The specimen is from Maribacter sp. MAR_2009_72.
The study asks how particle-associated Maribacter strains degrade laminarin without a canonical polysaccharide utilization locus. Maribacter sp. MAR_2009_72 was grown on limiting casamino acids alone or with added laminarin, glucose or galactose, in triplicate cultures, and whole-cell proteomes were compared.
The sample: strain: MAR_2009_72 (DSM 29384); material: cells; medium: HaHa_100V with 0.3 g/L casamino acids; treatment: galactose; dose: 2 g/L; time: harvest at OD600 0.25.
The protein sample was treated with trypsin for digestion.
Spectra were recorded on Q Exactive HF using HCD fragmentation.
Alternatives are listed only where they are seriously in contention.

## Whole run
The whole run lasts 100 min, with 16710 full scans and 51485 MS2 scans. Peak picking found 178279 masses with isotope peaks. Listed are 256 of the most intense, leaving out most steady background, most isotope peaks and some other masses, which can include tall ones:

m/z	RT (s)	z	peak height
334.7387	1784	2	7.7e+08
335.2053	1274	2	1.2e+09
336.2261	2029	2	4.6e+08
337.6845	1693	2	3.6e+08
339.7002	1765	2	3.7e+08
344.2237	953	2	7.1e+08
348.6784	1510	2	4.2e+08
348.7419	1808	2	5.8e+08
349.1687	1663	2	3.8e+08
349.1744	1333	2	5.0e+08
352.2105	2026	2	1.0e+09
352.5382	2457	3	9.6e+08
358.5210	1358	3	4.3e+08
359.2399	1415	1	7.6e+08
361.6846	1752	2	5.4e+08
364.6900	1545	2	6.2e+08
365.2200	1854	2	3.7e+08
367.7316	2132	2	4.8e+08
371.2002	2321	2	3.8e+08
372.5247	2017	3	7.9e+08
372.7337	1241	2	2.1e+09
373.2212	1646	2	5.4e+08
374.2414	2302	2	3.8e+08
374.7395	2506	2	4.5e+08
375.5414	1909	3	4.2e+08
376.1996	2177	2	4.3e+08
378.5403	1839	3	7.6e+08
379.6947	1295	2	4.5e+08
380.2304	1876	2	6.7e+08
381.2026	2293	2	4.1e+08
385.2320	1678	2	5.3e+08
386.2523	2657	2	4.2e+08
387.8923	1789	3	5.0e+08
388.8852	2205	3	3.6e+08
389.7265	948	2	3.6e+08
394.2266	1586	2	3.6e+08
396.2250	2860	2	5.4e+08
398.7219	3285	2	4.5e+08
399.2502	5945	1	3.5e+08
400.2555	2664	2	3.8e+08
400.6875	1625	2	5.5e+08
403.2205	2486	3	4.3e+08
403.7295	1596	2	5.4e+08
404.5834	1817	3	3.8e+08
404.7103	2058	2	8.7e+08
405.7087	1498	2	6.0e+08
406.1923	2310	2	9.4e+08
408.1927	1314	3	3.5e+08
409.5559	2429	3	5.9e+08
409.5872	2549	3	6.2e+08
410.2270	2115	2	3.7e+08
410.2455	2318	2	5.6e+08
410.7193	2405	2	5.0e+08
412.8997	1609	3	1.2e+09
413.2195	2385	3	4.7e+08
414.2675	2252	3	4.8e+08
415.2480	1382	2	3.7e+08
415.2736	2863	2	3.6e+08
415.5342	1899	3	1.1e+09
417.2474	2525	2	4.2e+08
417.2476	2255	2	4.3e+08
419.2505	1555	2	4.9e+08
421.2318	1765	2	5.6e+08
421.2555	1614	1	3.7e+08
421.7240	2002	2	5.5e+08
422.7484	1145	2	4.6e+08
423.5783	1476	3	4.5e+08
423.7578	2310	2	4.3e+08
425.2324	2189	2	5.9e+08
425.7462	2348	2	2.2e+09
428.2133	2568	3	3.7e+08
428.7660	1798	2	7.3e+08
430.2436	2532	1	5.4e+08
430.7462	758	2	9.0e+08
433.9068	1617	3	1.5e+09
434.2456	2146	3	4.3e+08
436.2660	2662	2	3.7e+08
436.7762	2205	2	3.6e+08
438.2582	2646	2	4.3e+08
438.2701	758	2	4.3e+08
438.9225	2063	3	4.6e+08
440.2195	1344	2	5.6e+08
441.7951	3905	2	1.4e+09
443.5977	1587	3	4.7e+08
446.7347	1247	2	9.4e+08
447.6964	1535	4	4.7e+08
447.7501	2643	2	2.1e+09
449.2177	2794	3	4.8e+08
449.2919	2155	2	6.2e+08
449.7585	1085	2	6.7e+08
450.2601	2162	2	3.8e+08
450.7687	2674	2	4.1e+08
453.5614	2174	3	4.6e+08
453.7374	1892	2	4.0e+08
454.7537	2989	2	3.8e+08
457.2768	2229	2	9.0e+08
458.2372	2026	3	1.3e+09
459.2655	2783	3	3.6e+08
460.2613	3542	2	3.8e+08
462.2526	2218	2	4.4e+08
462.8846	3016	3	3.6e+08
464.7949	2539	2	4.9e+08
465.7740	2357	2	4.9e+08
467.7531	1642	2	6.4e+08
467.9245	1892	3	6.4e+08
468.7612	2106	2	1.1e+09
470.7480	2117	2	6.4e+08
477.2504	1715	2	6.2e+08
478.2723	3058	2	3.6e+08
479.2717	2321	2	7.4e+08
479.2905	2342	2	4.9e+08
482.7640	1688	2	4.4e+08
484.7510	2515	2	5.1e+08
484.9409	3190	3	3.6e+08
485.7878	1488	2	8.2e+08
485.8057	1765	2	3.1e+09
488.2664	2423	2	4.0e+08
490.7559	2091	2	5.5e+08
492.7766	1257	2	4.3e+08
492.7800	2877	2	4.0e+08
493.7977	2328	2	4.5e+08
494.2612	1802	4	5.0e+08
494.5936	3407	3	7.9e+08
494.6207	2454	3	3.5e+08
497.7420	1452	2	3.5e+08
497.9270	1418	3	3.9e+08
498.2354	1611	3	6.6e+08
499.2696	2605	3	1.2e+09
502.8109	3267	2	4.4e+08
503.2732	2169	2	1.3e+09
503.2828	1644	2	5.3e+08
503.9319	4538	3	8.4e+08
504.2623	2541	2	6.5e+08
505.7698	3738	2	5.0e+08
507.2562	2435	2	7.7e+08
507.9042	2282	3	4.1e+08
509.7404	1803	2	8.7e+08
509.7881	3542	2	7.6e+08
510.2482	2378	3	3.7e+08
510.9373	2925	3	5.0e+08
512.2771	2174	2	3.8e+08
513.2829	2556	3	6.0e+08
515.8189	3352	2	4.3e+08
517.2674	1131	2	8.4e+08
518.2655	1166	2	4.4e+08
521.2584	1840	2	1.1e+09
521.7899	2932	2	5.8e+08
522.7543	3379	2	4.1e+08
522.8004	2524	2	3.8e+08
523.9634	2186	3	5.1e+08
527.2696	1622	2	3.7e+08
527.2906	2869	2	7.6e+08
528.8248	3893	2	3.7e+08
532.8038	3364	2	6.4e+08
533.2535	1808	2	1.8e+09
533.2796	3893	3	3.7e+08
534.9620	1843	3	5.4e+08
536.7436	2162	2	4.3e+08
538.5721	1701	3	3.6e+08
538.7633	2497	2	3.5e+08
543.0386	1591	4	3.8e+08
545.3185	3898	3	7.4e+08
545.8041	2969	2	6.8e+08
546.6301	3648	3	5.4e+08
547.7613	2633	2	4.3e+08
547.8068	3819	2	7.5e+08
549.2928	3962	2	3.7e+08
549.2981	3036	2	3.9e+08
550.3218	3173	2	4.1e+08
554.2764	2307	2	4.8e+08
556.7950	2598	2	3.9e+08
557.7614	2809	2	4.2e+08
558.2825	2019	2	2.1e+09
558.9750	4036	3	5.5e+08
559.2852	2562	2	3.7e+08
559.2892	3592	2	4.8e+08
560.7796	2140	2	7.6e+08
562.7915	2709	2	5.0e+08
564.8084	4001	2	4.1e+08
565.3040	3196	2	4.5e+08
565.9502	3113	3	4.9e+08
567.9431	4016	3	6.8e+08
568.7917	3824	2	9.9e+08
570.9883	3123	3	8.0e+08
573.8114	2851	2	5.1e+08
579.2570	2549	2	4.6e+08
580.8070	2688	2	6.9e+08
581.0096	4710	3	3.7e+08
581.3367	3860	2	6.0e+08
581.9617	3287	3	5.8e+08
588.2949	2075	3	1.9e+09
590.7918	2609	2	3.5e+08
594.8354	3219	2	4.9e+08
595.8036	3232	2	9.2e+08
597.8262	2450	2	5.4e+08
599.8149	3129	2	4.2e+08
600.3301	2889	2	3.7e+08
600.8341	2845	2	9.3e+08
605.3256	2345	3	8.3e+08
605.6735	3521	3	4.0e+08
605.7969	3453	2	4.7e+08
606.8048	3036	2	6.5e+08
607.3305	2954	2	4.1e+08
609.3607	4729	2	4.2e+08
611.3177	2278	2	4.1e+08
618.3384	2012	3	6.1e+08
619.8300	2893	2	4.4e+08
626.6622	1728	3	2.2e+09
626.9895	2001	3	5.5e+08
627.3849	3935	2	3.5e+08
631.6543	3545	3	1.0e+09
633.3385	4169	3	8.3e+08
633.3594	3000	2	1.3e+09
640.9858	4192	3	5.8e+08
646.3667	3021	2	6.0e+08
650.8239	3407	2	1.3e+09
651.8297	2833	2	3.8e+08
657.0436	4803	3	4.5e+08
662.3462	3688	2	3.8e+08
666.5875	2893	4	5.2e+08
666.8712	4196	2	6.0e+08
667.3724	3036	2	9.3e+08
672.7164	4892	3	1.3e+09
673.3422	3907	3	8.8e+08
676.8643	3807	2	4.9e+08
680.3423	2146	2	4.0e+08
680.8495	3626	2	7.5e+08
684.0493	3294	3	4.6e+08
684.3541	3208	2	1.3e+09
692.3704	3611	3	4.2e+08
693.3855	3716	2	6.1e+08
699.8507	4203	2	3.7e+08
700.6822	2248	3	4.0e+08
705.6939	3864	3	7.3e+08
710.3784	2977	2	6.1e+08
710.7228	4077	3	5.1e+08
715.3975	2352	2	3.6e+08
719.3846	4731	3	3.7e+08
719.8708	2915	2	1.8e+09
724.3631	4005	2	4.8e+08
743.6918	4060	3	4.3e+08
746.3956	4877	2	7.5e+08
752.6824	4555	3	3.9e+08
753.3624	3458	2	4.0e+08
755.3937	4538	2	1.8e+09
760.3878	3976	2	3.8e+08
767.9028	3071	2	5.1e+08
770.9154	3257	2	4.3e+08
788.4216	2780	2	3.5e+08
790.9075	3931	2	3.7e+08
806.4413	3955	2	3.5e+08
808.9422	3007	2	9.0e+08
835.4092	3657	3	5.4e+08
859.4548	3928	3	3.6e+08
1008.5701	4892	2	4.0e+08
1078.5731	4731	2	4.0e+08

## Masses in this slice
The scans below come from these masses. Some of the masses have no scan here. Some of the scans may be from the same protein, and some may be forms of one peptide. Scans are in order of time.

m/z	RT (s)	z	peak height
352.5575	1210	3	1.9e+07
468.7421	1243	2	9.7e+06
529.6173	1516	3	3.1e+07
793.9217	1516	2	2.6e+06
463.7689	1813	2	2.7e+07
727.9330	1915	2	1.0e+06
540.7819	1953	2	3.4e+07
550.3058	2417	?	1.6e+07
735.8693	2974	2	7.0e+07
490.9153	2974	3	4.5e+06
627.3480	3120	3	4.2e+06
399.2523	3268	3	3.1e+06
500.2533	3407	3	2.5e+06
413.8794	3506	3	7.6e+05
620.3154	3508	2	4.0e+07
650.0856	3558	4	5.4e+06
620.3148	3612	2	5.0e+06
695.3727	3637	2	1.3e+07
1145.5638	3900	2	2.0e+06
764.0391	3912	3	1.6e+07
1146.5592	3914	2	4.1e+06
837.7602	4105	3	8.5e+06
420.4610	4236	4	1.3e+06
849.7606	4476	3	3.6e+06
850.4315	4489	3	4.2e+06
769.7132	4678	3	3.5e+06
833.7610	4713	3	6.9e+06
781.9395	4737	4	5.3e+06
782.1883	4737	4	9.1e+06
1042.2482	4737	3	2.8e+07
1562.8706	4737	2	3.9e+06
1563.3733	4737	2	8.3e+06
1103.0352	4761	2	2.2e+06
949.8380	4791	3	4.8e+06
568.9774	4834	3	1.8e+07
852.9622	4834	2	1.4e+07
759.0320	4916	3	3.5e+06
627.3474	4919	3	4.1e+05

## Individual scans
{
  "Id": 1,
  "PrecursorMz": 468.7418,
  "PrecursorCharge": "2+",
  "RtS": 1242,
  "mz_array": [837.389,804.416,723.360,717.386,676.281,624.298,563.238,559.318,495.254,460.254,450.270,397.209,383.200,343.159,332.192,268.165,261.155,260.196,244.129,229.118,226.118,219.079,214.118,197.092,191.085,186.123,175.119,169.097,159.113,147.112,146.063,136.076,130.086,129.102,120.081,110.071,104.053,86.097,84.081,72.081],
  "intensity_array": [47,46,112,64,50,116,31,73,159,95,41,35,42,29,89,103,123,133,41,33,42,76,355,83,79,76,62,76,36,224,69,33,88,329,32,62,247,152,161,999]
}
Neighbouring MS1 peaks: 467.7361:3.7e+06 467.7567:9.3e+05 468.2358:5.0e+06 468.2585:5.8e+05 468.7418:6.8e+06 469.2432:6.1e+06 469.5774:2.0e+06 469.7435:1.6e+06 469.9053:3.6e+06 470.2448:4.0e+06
Candidate peptides:
#1 VNVEYANK | 0.99
What each peak is:
72.08: imm. V
84.08: imm. K-NH3
129.10: y1-H2O
130.09: y1-NH3
136.08: imm. Y
147.11: y1
186.12: a2
197.09: b2-NH3
214.12: b2
229.12: VE internal
244.13: y2-NH3
261.16: y2
332.19: y3
343.16: NVE internal
495.25: y4
624.30: y5
723.36: y6

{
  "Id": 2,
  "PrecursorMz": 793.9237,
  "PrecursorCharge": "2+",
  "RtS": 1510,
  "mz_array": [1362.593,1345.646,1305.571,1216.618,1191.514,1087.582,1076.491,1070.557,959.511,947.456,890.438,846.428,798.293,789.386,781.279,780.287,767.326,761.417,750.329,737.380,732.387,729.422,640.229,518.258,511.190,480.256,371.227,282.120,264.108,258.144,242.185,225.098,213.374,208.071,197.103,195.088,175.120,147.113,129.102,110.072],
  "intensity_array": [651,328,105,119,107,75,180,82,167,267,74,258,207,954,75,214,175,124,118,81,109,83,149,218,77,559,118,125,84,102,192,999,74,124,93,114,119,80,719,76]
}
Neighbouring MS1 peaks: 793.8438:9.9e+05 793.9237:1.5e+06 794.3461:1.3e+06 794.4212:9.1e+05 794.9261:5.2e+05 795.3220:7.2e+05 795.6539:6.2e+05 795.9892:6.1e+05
Candidate peptides:
#1 LKEEQINTINQEK | 0.99
What each peak is:
129.10: y1-H2O
147.11: y1
242.19: b2
258.14: y2-H2O
371.23: b3
480.26: y8++
518.26: y4
732.39: y6
737.38: y12++
846.43: y7
959.51: y8
1070.56: y9-NH3
1087.58: y9
1216.62: y10
1345.65: y11

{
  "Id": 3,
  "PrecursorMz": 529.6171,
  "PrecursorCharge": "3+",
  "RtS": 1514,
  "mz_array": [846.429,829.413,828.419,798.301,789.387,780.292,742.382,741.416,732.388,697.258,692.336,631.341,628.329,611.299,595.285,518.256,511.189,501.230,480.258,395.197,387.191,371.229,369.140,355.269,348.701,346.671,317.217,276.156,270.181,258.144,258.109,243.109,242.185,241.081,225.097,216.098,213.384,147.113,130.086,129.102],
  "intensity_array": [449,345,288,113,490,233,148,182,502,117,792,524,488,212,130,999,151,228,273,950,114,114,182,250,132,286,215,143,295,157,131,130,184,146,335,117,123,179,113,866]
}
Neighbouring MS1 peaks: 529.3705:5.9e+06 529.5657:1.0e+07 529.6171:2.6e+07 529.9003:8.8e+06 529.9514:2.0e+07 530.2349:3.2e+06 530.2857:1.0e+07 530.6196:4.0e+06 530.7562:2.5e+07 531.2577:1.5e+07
Same neutral mass as scan 2, in a different charge state and at about the same time. Shared peaks include scan 2's b2, b3, y1, y4, y6, y7 and y8++.
Candidate peptides:
#1 LKEEQINTINQEK | 0.99
What each peak is:
129.10: y1-H2O
130.09: y1-NH3
147.11: y1
216.10: NT internal
242.19: b2
243.11: NQ internal
258.11: EQ internal
258.14: y2-H2O
276.16: y2
371.23: b3
387.19: y3-NH3
480.26: y8++
501.23: y4-NH3
518.26: y4
611.30: b5-NH3
628.33: b5
631.34: y5
732.39: y6
741.42: b6
828.42: y7-H2O
829.41: y7-NH3
846.43: y7
Further peaks fit a co-eluting peptide: SHGNDEGTPPDGFTR/3 at m/z 529.57, with b2 225.10, b5 511.19, y5 595.29, y6 692.34, b7 697.26, y7 789.39, b8 798.30

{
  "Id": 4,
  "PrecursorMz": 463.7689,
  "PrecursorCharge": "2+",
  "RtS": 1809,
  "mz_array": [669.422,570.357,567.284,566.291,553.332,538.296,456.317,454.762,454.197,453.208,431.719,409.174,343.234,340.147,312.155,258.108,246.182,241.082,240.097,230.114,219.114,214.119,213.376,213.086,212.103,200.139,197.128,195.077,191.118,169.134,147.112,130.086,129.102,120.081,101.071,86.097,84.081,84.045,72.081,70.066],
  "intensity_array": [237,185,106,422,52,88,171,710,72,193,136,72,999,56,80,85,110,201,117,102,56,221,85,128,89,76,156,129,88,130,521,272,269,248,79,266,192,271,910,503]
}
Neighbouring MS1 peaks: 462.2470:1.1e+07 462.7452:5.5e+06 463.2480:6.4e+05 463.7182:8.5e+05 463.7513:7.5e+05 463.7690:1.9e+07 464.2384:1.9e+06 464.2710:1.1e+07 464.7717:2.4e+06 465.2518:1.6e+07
Candidate peptides:
#1 QEVNIPVK | 0.99
What each peak is:
70.07: imm. P
72.08: imm. V
84.05: imm. E-H2O
84.08: imm. K-NH3
86.10: imm. L/I
101.07: a1
129.10: y1-H2O
130.09: y1-NH3
147.11: y1
169.13: PV-CO internal
197.13: PV internal
214.12: VN internal
230.11: a2
240.10: b2-H2O
241.08: b2-NH3
246.18: y2
258.11: b2
340.15: b3-NH3
343.23: y3
453.21: b4-H2O
454.20: b4-NH3
454.76: precursor-H2O++
456.32: y4
553.33: y5-NH3
566.29: b5-H2O
570.36: y5
669.42: y6

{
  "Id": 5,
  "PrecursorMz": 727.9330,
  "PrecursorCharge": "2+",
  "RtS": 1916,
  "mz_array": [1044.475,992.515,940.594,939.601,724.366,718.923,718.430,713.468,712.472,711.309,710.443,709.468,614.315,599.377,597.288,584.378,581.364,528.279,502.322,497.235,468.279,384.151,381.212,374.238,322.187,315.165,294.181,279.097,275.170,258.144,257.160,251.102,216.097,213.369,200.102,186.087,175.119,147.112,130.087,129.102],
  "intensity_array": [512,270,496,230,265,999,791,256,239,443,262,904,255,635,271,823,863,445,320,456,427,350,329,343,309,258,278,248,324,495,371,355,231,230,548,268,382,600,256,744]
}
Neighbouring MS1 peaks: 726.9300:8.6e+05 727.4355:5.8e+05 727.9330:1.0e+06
Candidate peptides: none found

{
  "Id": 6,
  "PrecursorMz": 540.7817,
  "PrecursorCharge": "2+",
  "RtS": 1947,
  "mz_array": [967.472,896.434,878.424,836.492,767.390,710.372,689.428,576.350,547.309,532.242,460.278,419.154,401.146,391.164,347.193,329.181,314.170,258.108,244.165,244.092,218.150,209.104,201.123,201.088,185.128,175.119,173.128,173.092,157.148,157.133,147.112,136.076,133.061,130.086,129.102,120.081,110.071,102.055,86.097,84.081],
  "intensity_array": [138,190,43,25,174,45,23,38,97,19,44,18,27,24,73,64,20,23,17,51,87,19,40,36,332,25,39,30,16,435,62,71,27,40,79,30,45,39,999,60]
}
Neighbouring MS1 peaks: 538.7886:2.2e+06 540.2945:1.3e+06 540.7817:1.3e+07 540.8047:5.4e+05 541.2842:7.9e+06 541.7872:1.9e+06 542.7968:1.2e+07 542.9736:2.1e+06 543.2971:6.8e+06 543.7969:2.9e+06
Candidate peptides:
#1 IAEGYSIEAK | 0.99
What each peak is:
84.08: imm. K-NH3
86.10: imm. L/I
102.06: imm. E
129.10: y1-H2O
130.09: y1-NH3
136.08: imm. Y
147.11: y1
157.13: a2
173.09: AE-CO internal
185.13: b2
201.09: AE internal
201.12: y2-NH3
218.15: y2
258.11: AEG internal
314.17: b3
329.18: y3-H2O
347.19: y3
460.28: y4
547.31: y5
710.37: y6
767.39: y7
878.42: y8-H2O
896.43: y8
967.47: y9

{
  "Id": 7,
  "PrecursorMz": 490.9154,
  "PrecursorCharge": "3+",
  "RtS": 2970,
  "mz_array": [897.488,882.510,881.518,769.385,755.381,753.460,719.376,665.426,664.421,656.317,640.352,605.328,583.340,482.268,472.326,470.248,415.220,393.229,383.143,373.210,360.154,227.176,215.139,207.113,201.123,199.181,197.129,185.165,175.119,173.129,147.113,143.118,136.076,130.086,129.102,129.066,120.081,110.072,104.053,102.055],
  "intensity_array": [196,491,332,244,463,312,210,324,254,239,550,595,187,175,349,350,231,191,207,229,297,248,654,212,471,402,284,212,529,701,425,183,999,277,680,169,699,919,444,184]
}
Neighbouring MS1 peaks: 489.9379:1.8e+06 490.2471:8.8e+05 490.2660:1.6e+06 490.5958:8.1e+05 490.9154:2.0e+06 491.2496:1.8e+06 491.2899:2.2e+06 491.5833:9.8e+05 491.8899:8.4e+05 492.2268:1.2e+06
Candidate peptides:
#1 YASTVMVNPDFVK | 0.90
What each peak is:
104.05: imm. M
120.08: imm. F
129.10: y1-H2O
130.09: y1-NH3
136.08: imm. Y
147.11: y1
197.13: y3++
207.11: a2
360.15: PDF internal
605.33: y5
719.38: y6

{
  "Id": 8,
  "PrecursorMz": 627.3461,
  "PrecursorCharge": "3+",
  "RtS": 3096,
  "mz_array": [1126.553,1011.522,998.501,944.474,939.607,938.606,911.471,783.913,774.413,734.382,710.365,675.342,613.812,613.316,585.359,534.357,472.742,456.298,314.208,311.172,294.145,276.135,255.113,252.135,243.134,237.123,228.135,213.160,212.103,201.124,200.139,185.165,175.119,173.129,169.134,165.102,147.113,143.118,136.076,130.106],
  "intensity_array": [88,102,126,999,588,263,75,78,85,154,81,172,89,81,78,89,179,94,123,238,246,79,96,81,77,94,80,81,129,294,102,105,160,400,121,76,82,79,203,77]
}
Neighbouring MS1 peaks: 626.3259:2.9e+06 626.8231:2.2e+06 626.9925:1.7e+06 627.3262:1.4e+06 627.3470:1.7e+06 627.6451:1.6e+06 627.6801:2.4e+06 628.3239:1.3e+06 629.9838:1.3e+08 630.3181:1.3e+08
Candidate peptides:
#1 SILVLEVQSHVGENTVR | 0.99
What each peak is:
173.13: a2
175.12: y1
201.12: b2
314.21: b3
613.32: y11++
613.81: y11++ M+1
675.34: y6
734.38: y13++
774.41: y7
783.91: y14++
911.47: y8
998.50: y9
1126.55: y10

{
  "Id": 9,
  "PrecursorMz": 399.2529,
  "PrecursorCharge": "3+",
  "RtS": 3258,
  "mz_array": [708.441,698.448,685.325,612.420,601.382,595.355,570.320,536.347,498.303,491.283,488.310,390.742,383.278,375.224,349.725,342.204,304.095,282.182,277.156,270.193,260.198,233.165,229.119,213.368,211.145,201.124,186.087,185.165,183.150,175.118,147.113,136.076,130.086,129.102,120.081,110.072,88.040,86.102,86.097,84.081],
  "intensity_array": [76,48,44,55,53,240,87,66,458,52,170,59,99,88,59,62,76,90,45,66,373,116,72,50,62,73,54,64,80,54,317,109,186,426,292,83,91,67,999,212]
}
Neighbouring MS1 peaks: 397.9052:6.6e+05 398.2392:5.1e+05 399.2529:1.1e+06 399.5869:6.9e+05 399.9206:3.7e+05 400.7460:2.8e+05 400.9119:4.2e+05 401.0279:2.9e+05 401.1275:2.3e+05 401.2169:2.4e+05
Candidate peptides:
#1 RILDPLIDIK | 0.99
What each peak is:
84.08: imm. K-NH3
86.10: imm. L/I
88.04: imm. D
129.10: y1-H2O
130.09: y1-NH3
147.11: y1
183.15: PL-CO internal
201.12: LD-CO internal
211.15: PL internal
229.12: LD internal
260.20: y2
270.19: b2
342.20: ILD internal
349.73: y6++
375.22: y3
383.28: b3
488.31: y4
498.30: b4
595.36: b5
698.45: y6
708.44: b6

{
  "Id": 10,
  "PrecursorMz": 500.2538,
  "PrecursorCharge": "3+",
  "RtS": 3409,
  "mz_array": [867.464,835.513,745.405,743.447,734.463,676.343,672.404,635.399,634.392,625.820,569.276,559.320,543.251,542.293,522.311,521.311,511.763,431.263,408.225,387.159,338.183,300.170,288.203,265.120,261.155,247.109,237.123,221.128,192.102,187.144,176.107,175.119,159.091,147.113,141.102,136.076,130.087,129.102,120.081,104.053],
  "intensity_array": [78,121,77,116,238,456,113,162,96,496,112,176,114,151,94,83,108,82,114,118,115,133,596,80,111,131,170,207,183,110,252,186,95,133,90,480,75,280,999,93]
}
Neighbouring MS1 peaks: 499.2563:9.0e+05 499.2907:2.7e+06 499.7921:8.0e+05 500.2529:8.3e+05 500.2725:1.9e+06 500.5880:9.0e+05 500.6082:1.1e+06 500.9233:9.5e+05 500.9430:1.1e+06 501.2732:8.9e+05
Candidate peptides:
#1 FTIDRDMGFQLR | 0.99
What each peak is:
104.05: imm. M
120.08: imm. F
175.12: y1
221.13: a2
288.20: y2
387.16: DRD internal
511.76: y8++
569.28: y9++
625.82: y10++
676.34: y11++
Further peaks fit a co-eluting peptide: YTVLLFGGK/2 at m/z 499.29, with y1 147.11, y3 261.16, b2 265.12, y4 408.23, y5 521.31, y6 634.39

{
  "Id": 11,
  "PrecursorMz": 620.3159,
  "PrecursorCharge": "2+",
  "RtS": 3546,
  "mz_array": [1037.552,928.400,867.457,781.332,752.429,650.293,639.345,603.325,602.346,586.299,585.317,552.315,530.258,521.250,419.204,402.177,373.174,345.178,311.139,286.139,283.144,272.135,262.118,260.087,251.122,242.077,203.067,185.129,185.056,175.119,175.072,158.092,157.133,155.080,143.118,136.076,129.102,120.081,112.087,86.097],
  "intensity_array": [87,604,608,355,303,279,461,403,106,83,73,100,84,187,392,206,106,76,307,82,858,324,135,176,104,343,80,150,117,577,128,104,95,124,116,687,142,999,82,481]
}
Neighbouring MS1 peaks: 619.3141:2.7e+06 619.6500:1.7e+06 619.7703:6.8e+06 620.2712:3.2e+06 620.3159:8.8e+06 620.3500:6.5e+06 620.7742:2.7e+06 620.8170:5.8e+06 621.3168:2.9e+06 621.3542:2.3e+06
Candidate peptides:
#1 DSGLDISYTLR | 0.99
What each peak is:
86.10: imm. L/I
112.09: imm. R-NH3
136.08: imm. Y
158.09: y1-NH3
175.07: a2
175.12: y1
185.06: b2-H2O
203.07: b2
242.08: b3-H2O
260.09: b3
286.14: GLD internal
345.18: a4
373.17: b4
552.32: y4
639.35: y5
752.43: y6
867.46: y7
1037.55: y9
Further peaks fit a co-eluting peptide: FYFMEMNTR/2 at m/z 619.77, with b2 311.14, y4 521.25, y5 650.29, y6 781.33, y7 928.40

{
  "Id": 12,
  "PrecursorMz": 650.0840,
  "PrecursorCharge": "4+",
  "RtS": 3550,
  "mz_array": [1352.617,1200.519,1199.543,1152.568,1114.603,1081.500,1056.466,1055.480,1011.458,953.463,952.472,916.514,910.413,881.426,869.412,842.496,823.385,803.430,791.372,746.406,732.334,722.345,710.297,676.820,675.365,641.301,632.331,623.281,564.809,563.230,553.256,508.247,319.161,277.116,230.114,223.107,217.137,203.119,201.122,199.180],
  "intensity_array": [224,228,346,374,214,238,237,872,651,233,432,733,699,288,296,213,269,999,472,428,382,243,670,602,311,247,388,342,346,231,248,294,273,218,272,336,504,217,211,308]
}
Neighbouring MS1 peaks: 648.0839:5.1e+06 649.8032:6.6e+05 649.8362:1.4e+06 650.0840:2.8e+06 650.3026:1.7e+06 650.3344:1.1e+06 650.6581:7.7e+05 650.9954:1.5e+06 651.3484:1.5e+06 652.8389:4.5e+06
Candidate peptides:
#1 SYDKPVLIVTQAEAEAAEKGFSDK isolated at M+1 | 0.90
What each peak is:
223.11: a2
553.26: y5
641.30: y12++
676.82: y13++
732.33: y14-NH3++
791.37: y15++
803.43: b7
881.43: y8
916.51: b8
952.47: y9
1352.62: y13

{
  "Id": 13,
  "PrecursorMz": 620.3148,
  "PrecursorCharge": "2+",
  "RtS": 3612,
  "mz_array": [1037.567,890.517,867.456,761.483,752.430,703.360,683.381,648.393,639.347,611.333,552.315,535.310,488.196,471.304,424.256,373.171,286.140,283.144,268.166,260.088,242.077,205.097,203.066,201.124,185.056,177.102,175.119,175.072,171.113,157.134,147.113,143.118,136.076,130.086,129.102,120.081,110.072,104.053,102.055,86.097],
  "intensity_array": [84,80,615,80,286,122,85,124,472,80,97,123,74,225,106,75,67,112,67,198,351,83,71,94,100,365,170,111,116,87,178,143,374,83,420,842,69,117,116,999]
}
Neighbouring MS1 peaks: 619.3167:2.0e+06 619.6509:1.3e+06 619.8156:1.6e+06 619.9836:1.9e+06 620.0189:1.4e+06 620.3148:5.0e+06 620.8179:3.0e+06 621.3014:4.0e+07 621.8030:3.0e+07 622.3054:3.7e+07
The same precursor as scan 11. Shared peaks include that scan's b3, b4, y1, y4, y5, y6, y7 and y9.
Candidate peptides:
#1 DSGLDISYTLR | 0.99
What each peak is:
86.10: imm. L/I
136.08: imm. Y
143.12: GL-CO internal
171.11: GL internal
175.07: a2
175.12: y1
185.06: b2-H2O
201.12: IS internal
203.07: b2
242.08: b3-H2O
260.09: b3
286.14: GLD internal
373.17: b4
488.20: b5
552.32: y4
639.35: y5
752.43: y6
867.46: y7
1037.57: y9

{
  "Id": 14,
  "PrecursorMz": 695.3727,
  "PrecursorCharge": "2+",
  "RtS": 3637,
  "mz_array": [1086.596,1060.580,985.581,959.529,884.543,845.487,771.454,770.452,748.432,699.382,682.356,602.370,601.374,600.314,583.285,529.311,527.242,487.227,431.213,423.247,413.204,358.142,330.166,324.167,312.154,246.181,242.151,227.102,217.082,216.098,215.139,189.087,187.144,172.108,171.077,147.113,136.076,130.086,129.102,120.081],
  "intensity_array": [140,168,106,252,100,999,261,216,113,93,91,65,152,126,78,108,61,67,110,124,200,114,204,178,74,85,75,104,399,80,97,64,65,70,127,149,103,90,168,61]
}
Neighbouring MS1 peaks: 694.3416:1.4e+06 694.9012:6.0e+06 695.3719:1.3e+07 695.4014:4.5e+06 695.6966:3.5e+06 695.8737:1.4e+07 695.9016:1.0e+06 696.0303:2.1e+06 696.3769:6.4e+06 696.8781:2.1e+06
Candidate peptides:
#1 TDLTNPFGNALVK | 0.99
What each peak is:
120.08: imm. F
129.10: y1-H2O
130.09: y1-NH3
147.11: y1
187.14: LT-CO internal
189.09: a2
215.14: LT internal
216.10: TN internal
217.08: b2
246.18: y2
312.15: b3-H2O
330.17: b3
413.20: b4-H2O
423.25: y8++
431.21: b4
487.23: PFGNA internal
527.24: b5-H2O
600.31: PFGNAL internal
748.43: y7
845.49: y8
959.53: y9
1060.58: y10

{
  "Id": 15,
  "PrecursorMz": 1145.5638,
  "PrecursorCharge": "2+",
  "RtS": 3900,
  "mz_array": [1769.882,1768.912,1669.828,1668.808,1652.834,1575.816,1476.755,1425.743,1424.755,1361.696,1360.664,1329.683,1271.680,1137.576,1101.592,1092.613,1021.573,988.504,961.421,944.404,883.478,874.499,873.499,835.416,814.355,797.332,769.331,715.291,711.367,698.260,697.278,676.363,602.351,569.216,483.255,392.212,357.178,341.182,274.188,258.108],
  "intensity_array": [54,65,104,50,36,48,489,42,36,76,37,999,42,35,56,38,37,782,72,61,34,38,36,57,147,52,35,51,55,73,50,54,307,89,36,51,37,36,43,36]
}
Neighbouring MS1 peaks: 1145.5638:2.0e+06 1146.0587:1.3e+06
Candidate peptides:
#1 VEQEDNVFPMIPSGASVSEVR | 0.90
What each peak is:
258.11: EQ internal
274.19: y2
357.18: b3
676.36: y6
697.28: b6-H2O
698.26: b6-NH3
715.29: b6
797.33: b7-NH3
814.36: b7
944.40: b8-NH3
961.42: b8
988.50: y10
1101.59: y11
1329.68: y13
1476.76: y14
1575.82: y15

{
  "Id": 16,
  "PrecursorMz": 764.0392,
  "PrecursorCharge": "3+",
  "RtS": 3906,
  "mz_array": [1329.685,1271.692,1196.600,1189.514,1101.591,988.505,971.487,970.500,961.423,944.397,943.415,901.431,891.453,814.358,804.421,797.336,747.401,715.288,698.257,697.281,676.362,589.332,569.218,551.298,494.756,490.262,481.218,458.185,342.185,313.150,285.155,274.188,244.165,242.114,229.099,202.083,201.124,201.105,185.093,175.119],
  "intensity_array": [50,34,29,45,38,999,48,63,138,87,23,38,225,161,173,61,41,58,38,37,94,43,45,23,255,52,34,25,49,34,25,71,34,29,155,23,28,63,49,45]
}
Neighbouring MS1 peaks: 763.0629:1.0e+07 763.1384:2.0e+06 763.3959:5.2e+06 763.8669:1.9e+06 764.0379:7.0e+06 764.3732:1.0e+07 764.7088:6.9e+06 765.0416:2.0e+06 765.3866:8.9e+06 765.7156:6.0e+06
The same neutral mass as scan 15, in a different charge state and at about the same time. Shared peaks include scan 15's b6, b7, b8, y2, y6, y10, y11 and y13.
Candidate peptides:
#1 VEQEDNVFPMIPSGASVSEVR | 0.99
What each peak is:
175.12: y1
185.09: PS internal
201.11: PM-CO internal
201.12: a2
229.10: PM internal
242.11: PSG internal
274.19: y2
313.15: PSGA internal
342.19: PMI internal
458.19: EDNV internal
490.26: y4
494.76: y10++
551.30: y11++
589.33: y5
676.36: y6
697.28: b6-H2O
698.26: b6-NH3
715.29: b6
747.40: y7
797.34: b7-NH3
804.42: y8
814.36: b7
891.45: y9
943.42: b8-H2O
944.40: b8-NH3
961.42: b8
970.50: y10-H2O
971.49: y10-NH3
988.51: y10
1101.59: y11
1189.51: b10
1329.69: y13

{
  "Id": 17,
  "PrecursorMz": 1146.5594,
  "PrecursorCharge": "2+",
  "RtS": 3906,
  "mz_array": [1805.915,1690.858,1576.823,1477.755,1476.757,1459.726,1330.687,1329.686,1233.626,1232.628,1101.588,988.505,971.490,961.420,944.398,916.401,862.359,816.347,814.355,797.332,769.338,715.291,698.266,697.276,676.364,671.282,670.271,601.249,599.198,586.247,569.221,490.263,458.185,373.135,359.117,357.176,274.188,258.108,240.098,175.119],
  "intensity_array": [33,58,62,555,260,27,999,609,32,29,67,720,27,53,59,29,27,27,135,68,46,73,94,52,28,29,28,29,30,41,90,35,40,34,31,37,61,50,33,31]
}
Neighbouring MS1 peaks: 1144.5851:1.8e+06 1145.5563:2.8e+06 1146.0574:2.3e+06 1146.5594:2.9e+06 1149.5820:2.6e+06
Candidate peptides:
#1 VEQEDNVFPMIPSGASVSEVR isolated at M+2 | 0.99
What each peak is:
175.12: y1
240.10: EQ-H2O internal
258.11: EQ internal
274.19: y2
357.18: b3
359.12: EDN internal
373.14: QED internal
458.19: EDNV internal
490.26: y4
601.25: b5
676.36: y6
697.28: b6-H2O
698.27: b6-NH3
715.29: b6
797.33: b7-NH3
814.36: b7
944.40: b8-NH3
961.42: b8
971.49: y10-NH3
988.51: y10
1101.59: y11
1232.63: y12
1233.63: y12 M+1
1329.69: y13
1330.69: y13 M+1
1459.73: y14-NH3
1476.76: y14
1477.76: y14 M+1

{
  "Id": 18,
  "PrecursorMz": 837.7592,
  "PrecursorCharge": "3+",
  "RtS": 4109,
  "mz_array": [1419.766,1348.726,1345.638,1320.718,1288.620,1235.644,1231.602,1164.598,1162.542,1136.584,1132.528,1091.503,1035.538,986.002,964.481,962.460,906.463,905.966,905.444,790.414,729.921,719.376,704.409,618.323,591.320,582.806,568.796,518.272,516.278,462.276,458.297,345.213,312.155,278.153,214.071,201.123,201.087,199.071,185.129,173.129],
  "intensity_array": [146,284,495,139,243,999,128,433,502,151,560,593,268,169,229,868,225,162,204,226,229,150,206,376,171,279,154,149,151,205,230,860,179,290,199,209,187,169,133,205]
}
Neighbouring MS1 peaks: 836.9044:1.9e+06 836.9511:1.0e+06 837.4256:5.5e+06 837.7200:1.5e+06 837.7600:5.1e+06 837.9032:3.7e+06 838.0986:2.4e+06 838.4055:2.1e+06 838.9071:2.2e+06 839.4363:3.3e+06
Candidate peptides:
#1 VTFSLRPYAEALAEGDAQEAIMK isolated at M+1 | 0.99
What each peak is:
173.13: a2
185.13: AL internal
201.09: AE internal
201.12: b2
278.15: y2
462.28: y4
582.81: b10++
591.32: y5
618.32: b11++
704.41: b6
719.38: y6
790.41: y7
905.44: y8
962.46: y9
1091.50: y10
1162.54: y11
1164.60: b10
1235.64: b11
1348.73: b12
1419.77: b13

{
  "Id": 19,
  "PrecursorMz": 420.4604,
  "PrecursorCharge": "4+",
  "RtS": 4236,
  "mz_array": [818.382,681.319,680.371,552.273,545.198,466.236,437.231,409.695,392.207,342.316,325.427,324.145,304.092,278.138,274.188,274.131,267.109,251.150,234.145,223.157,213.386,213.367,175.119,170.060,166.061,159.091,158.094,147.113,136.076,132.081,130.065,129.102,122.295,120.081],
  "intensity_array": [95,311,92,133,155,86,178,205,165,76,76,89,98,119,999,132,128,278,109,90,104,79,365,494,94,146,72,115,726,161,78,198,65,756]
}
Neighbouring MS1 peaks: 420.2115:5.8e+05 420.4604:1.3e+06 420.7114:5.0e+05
Candidate peptides:
#1 WHLYFLHEYDVR isolated at M+1 | 0.99
What each peak is:
120.08: imm. F
136.08: imm. Y
158.09: y1-NH3
159.09: imm. W
175.12: y1
223.16: HL-CO internal
251.15: HL internal
267.11: HE internal
274.19: y2
324.15: b2
409.70: y6++
437.23: b3
466.24: y7++
545.20: HEYD internal
552.27: y4
681.32: y5
818.38: y6

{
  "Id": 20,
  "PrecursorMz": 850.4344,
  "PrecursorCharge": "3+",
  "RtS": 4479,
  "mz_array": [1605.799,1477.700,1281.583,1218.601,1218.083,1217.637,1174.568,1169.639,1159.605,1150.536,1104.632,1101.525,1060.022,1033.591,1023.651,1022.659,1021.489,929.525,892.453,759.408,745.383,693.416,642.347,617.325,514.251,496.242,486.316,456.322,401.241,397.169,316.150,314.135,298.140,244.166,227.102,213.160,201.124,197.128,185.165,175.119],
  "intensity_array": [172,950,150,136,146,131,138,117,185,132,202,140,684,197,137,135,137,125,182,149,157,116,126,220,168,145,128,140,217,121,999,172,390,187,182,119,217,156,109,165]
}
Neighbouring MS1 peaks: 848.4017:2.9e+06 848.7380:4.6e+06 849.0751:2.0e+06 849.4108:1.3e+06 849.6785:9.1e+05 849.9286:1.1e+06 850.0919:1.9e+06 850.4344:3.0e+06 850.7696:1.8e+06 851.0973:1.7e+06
Candidate peptides:
#1 ISDLPESTVKPVMEEFQAELER isolated at M+2 | 0.99
What each peak is:
175.12: y1
197.13: PV internal
201.12: b2
227.10: PE internal
298.14: b3-H2O
314.14: PES internal
316.15: b3
514.25: PESTV internal
617.33: y5
642.35: PESTVK internal
745.38: y6
892.45: y7
1021.49: y8
1060.02: y18++
1150.54: y9
1281.58: y10
1477.70: y12
1605.80: y13

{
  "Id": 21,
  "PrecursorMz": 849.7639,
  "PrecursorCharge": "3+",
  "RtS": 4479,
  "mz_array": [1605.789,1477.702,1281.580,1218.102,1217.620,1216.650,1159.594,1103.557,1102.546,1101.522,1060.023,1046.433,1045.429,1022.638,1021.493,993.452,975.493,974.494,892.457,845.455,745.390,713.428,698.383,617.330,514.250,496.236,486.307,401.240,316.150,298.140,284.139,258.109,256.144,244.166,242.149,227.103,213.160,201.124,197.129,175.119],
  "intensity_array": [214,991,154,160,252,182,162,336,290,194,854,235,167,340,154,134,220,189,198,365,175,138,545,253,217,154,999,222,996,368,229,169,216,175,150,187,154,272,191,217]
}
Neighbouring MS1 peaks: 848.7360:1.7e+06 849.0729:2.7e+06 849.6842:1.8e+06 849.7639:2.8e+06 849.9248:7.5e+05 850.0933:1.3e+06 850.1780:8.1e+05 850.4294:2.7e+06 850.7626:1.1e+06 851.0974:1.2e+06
Candidate peptides:
#1 ISDLPESTVKPVMEEFQAELER | 0.99
What each peak is:
175.12: y1
197.13: PV internal
201.12: b2
227.10: PE internal
298.14: b3-H2O
316.15: b3
514.25: PESTV internal
617.33: y5
745.39: y6
892.46: y7
1021.49: y8
1060.02: y18++
1281.58: y10
1477.70: y12
1605.79: y13

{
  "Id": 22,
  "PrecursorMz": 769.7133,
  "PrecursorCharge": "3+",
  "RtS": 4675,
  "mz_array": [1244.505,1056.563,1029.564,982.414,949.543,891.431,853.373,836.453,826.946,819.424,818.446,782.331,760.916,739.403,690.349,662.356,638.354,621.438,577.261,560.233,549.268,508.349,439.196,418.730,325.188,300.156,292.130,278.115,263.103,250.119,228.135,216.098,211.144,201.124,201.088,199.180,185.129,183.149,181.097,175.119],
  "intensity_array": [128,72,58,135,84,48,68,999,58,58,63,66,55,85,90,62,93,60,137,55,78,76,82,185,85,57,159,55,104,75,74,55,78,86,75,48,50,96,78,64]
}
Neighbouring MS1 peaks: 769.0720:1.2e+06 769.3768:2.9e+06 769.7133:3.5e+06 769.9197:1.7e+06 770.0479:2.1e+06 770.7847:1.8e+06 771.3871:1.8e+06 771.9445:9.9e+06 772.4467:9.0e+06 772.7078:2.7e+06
Candidate peptides:
#1 YQFVDEAEFDLIPTTNYIK isolated at M+1 | 0.99
What each peak is:
183.15: IP-CO internal
201.09: EA internal
211.14: IP internal
216.10: TN internal
250.12: NY-CO internal
263.10: FD internal
278.12: NY internal
292.13: b2
300.16: PTT internal
418.73: y7++
439.20: b3
577.26: PTTNY internal
638.35: y5
690.35: PTTNYI internal
739.40: y6
782.33: b6
818.45: y7-H2O
819.42: y7-NH3
836.45: y7
853.37: b7
949.54: y8
982.41: b8
1244.51: b10

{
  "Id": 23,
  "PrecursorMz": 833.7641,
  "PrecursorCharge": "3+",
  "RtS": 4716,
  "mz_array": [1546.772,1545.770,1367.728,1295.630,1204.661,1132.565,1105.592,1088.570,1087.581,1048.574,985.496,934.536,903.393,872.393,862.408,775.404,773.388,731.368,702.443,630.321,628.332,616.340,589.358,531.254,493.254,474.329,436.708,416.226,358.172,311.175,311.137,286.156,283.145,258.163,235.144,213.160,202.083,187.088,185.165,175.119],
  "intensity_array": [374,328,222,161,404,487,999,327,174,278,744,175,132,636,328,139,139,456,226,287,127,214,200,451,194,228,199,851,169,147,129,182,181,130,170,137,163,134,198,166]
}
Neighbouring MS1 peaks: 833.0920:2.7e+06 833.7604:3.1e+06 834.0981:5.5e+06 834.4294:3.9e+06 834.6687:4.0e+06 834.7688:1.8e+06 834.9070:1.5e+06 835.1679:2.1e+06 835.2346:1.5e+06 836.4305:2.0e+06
Candidate peptides:
#1 NSGVKEEQIFYVGNTMIDTLLK | 0.99
What each peak is:
202.08: b2
358.17: b4
436.71: b8++
474.33: y4
493.25: b9++
589.36: y5
702.44: y6
934.54: y8
985.50: b9
1048.57: y9
1087.58: y10-H2O
1088.57: y10-NH3
1105.59: y10
1132.57: b10
1204.66: y11
1295.63: b11
1367.73: y12

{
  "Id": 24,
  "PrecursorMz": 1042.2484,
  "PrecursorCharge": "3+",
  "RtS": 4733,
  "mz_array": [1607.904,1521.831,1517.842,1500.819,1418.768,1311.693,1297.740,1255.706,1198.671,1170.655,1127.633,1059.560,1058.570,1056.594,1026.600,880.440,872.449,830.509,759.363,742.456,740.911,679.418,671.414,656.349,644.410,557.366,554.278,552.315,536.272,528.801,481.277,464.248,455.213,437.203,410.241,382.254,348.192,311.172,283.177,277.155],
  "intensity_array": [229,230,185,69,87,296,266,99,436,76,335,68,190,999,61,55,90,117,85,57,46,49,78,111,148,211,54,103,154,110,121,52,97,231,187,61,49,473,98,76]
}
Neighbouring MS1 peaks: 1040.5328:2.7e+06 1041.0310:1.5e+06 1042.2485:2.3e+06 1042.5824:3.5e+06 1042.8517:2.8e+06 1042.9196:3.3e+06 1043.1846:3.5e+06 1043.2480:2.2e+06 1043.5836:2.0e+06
Candidate peptides:
#1 YLAPLLAGNLTAGYVPNVVAAPESVSPLTVK | 0.99
What each peak is:
277.16: b2
311.17: VPN internal
348.19: b3
410.24: VPNV internal
481.28: PNVVA internal
528.80: y10++
552.32: PNVVAA internal
557.37: y5
671.41: b6
742.46: b7
1026.60: b10
1056.59: y10
1255.71: b13
1297.74: y13
1418.77: b14
1500.82: b15-NH3
1517.84: b15
1607.90: y16

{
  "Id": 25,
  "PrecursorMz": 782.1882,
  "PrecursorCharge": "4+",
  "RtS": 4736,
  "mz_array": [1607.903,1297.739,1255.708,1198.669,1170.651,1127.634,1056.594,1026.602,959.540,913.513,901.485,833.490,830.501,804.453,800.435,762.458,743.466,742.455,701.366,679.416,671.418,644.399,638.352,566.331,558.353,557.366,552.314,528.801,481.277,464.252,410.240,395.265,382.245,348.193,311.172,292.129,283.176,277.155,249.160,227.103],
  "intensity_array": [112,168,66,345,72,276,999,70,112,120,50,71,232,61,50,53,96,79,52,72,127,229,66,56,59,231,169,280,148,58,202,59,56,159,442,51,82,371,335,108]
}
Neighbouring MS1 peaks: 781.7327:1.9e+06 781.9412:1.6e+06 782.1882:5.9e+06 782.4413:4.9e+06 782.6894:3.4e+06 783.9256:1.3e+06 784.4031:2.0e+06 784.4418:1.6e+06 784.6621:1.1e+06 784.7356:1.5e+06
Candidate peptides:
#1 YLAPLLAGNLTAGYVPNVVAAPESVSPLTVK isolated at M+1 | 0.99
What each peak is:
227.10: PE internal
249.16: a2
277.16: b2
292.13: AGY internal
311.17: VPN internal
348.19: b3
395.27: LAPL internal
410.24: VPNV internal
481.28: PNVVA internal
528.80: y10++
552.31: PNVVAA internal
557.37: y5
566.33: PLLAGN internal
644.40: y6
671.42: b6
742.46: b7
743.47: y7
804.45: y16++
830.50: y8
913.51: b9
959.54: y9
1026.60: b10
1056.59: y10
1127.63: b11
1255.71: b13
1297.74: y13
1607.90: y16

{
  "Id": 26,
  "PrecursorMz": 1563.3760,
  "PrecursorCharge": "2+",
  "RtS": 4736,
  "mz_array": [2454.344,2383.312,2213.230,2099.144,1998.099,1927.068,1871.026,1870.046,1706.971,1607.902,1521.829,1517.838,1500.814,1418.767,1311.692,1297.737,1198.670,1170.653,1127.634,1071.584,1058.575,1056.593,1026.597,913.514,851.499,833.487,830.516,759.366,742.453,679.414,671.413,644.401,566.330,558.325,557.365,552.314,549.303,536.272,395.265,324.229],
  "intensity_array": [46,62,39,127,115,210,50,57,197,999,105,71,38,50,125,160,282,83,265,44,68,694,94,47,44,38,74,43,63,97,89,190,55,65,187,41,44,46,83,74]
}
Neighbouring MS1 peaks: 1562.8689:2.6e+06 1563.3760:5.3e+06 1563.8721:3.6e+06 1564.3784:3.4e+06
Candidate peptides:
#1 YLAPLLAGNLTAGYVPNVVAAPESVSPLTVK isolated at M+1 | 0.99
What each peak is:
324.23: PLL internal
395.27: LAPL internal
552.31: PNVVAA internal
557.37: y5
558.33: b5
566.33: PLLAGN internal
644.40: y6
671.41: b6
742.45: b7
913.51: b9
1026.60: b10
1056.59: y10
1127.63: b11
1198.67: b12
1297.74: y13
1418.77: b14
1500.81: b15-NH3
1517.84: b15
1607.90: y16
1706.97: y17
1870.05: y18
1927.07: b19
1998.10: b20
2099.14: y21
2383.31: y24
2454.34: y25

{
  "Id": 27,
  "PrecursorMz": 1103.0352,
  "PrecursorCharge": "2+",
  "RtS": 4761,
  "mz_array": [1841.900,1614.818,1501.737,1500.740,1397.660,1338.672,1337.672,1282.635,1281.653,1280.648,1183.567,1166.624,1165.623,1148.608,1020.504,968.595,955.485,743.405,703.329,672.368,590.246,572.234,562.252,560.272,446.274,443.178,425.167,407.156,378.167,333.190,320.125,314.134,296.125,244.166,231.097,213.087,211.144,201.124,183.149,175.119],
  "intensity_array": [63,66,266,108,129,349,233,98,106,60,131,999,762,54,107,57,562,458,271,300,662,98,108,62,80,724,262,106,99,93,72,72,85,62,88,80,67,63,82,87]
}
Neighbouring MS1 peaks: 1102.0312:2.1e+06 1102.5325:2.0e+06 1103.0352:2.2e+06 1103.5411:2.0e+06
Candidate peptides:
#1 SIYPSFIDVYSEFGVEQPK | 0.90
What each peak is:
201.12: b2
244.17: y2
1020.50: y9
1183.57: y10
1282.64: y11
1397.66: y12
1841.90: y16

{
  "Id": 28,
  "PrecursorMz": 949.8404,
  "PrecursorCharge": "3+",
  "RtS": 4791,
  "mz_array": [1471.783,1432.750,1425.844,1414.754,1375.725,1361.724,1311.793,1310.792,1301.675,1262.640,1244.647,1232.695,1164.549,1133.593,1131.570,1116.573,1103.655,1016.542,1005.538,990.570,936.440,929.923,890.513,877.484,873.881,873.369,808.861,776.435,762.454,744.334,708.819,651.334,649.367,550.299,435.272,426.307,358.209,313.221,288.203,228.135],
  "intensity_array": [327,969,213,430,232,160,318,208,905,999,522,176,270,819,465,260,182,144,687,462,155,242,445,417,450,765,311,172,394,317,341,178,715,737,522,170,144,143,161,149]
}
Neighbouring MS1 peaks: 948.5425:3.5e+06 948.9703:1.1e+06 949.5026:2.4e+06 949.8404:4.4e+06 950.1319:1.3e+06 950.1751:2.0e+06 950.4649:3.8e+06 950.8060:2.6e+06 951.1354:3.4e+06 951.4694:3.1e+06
Candidate peptides:
#1 KAILGEQFEDLGIGIEQDQIVDFLR isolated at M+1 | 0.99
What each peak is:
228.14: GIG internal
288.20: y2
313.22: b3
426.31: b4
435.27: y3
550.30: y4
649.37: y5
762.45: y6
890.51: y7
1005.54: y8
1016.54: b9
1116.57: y9-NH3
1131.57: b10
1133.59: y9
1244.65: b11
1262.64: y10
1301.68: b12
1375.73: y11
1414.75: b13
1432.75: y12
1471.78: b14

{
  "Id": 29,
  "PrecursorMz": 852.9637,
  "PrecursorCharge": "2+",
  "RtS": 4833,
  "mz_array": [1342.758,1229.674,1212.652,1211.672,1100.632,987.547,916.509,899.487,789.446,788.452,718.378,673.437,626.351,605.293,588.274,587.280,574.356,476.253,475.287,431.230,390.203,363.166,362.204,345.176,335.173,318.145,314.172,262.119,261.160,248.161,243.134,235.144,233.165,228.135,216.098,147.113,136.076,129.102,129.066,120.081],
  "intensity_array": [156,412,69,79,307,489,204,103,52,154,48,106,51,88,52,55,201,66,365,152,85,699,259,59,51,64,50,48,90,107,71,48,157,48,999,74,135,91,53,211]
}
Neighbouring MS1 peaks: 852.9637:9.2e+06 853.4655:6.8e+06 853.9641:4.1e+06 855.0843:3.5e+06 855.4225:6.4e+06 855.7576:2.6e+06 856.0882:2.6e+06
Candidate peptides:
#1 TNFIELAQDVVLNTK | 0.99
What each peak is:
120.08: imm. F
129.10: y1-H2O
147.11: y1
216.10: b2
228.14: LN internal
233.17: FI-CO internal
243.13: IE internal
248.16: y2
261.16: FI internal
262.12: NF internal
314.17: ELA internal
335.17: a3
345.18: y3-NH3
362.20: y3
363.17: b3
390.20: FIE internal
475.29: y4
476.25: b4
574.36: y5
587.28: b5-H2O
605.29: b5
718.38: b6
788.45: y7
899.49: y8-NH3
916.51: y8
987.55: y9
1100.63: y10
1211.67: y11-H2O
1212.65: y11-NH3
1229.67: y11
1342.76: y12

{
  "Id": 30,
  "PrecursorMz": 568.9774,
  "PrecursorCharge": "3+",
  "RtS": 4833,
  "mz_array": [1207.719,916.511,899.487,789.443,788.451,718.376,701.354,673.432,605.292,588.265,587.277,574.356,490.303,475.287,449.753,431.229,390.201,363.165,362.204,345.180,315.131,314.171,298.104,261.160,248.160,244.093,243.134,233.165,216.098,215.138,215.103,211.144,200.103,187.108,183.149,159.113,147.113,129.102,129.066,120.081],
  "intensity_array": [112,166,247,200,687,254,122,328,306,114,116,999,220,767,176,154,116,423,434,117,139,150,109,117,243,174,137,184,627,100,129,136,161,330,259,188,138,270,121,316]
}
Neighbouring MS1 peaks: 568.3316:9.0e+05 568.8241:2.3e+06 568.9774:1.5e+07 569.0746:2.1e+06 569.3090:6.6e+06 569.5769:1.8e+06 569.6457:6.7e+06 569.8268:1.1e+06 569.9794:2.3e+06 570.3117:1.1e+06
The same neutral mass as scan 29, in a different charge state and at about the same time. Shared peaks include scan 29's b6, y1, y2, y3, y4, y5, y7 and y8.
Candidate peptides:
#1 TNFIELAQDVVLNTK | 0.99
What each peak is:
120.08: imm. F
129.10: y1-H2O
147.11: y1
187.11: DV-CO internal
200.10: AQ internal
215.10: DV internal
215.14: IE-CO internal
216.10: b2
233.17: FI-CO internal
243.13: IE internal
244.09: QD internal
248.16: y2
261.16: FI internal
314.17: ELA internal
315.13: AQD internal
345.18: y3-NH3
362.20: y3
363.17: b3
390.20: FIE internal
449.75: y8-H2O++
475.29: y4
574.36: y5
587.28: b5-H2O
588.27: b5-NH3
605.29: b5
701.35: b6-NH3
718.38: b6
788.45: y7
899.49: y8-NH3
916.51: y8

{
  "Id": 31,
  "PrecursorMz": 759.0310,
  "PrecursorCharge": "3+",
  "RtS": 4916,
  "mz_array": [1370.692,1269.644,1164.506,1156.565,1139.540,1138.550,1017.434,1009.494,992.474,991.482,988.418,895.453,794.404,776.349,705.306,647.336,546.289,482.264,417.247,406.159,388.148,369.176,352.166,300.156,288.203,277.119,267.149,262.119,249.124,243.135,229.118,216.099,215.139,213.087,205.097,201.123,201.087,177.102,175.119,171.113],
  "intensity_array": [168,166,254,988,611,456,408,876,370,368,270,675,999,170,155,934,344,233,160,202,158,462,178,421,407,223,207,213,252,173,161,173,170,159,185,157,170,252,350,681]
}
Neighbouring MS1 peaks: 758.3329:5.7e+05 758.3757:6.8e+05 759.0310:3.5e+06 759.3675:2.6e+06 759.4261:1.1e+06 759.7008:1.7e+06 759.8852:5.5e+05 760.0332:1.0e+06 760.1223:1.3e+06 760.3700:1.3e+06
Candidate peptides:
#1 AVEFEEAETIFNTFTEEIR | 0.99
What each peak is:
171.11: b2
175.12: y1
201.09: EA internal
201.12: VE-CO internal
215.14: TI internal
216.10: NT internal
229.12: VE internal
243.14: EI internal
249.12: TF internal
262.12: FN internal
277.12: EF internal
288.20: y2
300.16: b3
388.15: EFE-H2O internal
406.16: EFE internal
417.25: y3
546.29: y4
647.34: y5
705.31: b6
776.35: b7
794.40: y6
895.45: y7
988.42: b9-H2O
991.48: y8-H2O
992.47: y8-NH3
1009.49: y8
1138.55: y9-H2O
1139.54: y9-NH3
1156.57: y9
1269.64: y10
1370.69: y11

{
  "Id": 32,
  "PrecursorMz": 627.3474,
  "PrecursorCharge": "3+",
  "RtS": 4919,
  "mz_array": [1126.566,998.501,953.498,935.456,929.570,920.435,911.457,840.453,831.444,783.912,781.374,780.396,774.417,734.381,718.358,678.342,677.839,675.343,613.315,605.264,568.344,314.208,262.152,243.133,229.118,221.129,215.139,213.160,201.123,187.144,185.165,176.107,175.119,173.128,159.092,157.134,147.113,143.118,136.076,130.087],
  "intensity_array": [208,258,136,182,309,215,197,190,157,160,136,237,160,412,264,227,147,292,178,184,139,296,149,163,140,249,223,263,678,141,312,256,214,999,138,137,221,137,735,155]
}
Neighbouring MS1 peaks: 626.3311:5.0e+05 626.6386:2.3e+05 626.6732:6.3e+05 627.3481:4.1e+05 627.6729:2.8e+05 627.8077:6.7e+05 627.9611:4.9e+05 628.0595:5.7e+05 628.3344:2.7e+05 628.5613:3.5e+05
Same precursor as scan 8, but 30 min later. Recurring here: that scan's y1, y6, y7, y9, y10, y11++, y13++ and y14++.
Candidate peptides:
#1 SILVLEVQSHVGENTVR | 0.99
What each peak is:
173.13: a2
175.12: y1
185.17: LV-CO internal
201.12: b2
213.16: LV internal
215.14: LE-CO internal
229.12: EV internal
243.13: LE internal
314.21: b3
613.32: y11++
675.34: y6
677.84: y12++
678.34: y12++ M+1
734.38: y13++
774.42: y7
783.91: y14++
840.45: y15++
998.50: y9
1126.57: y10

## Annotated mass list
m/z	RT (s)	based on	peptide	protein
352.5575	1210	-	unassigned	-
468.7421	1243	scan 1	VNVEYANK	-
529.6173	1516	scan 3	LKEEQINTINQEK	-
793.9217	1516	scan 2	LKEEQINTINQEK	-
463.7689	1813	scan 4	QEVNIPVK	-
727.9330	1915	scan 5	unassigned	-
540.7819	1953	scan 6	IAEGYSIEAK	Acetolactate synthase (A0A1H4R287)
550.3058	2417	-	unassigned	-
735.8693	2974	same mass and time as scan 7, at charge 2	YASTVMVNPDFVK	Acetolactate synthase (A0A1H4R287)
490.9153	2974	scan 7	YASTVMVNPDFVK	Acetolactate synthase (A0A1H4R287)
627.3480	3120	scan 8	SILVLEVQSHVGENTVR	-
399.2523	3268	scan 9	RILDPLIDIK	-
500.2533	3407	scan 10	FTIDRDMGFQLR	-
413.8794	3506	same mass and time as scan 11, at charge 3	DSGLDISYTLR	-
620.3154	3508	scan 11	DSGLDISYTLR	-
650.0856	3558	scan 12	SYDKPVLIVTQAEAEAAEKGFSDK isolated at M+1	-
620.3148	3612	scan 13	DSGLDISYTLR	-
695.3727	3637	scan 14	TDLTNPFGNALVK	-
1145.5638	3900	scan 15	VEQEDNVFPMIPSGASVSEVR	Acetolactate synthase (A0A1H4R287)
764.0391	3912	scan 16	VEQEDNVFPMIPSGASVSEVR	Acetolactate synthase (A0A1H4R287)
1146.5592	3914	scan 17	VEQEDNVFPMIPSGASVSEVR isolated at M+2	Acetolactate synthase (A0A1H4R287)
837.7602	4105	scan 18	VTFSLRPYAEALAEGDAQEAIMK isolated at M+1	-
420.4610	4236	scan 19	WHLYFLHEYDVR isolated at M+1	-
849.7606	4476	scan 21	ISDLPESTVKPVMEEFQAELER	-
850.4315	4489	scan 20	ISDLPESTVKPVMEEFQAELER isolated at M+2	-
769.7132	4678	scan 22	YQFVDEAEFDLIPTTNYIK isolated at M+1	-
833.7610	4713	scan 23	NSGVKEEQIFYVGNTMIDTLLK	-
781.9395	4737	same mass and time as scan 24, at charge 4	YLAPLLAGNLTAGYVPNVVAAPESVSPLTVK	-
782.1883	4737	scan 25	YLAPLLAGNLTAGYVPNVVAAPESVSPLTVK isolated at M+1	-
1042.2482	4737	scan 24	YLAPLLAGNLTAGYVPNVVAAPESVSPLTVK	-
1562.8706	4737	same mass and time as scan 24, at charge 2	YLAPLLAGNLTAGYVPNVVAAPESVSPLTVK	-
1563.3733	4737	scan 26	YLAPLLAGNLTAGYVPNVVAAPESVSPLTVK isolated at M+1	-
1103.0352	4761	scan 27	SIYPSFIDVYSEFGVEQPK	-
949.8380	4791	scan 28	KAILGEQFEDLGIGIEQDQIVDFLR isolated at M+1	-
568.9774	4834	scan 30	TNFIELAQDVVLNTK	-
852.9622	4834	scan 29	TNFIELAQDVVLNTK	-
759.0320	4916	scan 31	AVEFEEAETIFNTFTEEIR	-
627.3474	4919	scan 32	SILVLEVQSHVGENTVR	-

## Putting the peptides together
- Scans 6, 7, 15, 16 and 17: 3 peptides of Acetolactate synthase (SAMN05192540_2741, A0A1H4R287, Maribacter dokdonensis). These scans cover residues 505-527 and 555-575 of its 577 residues.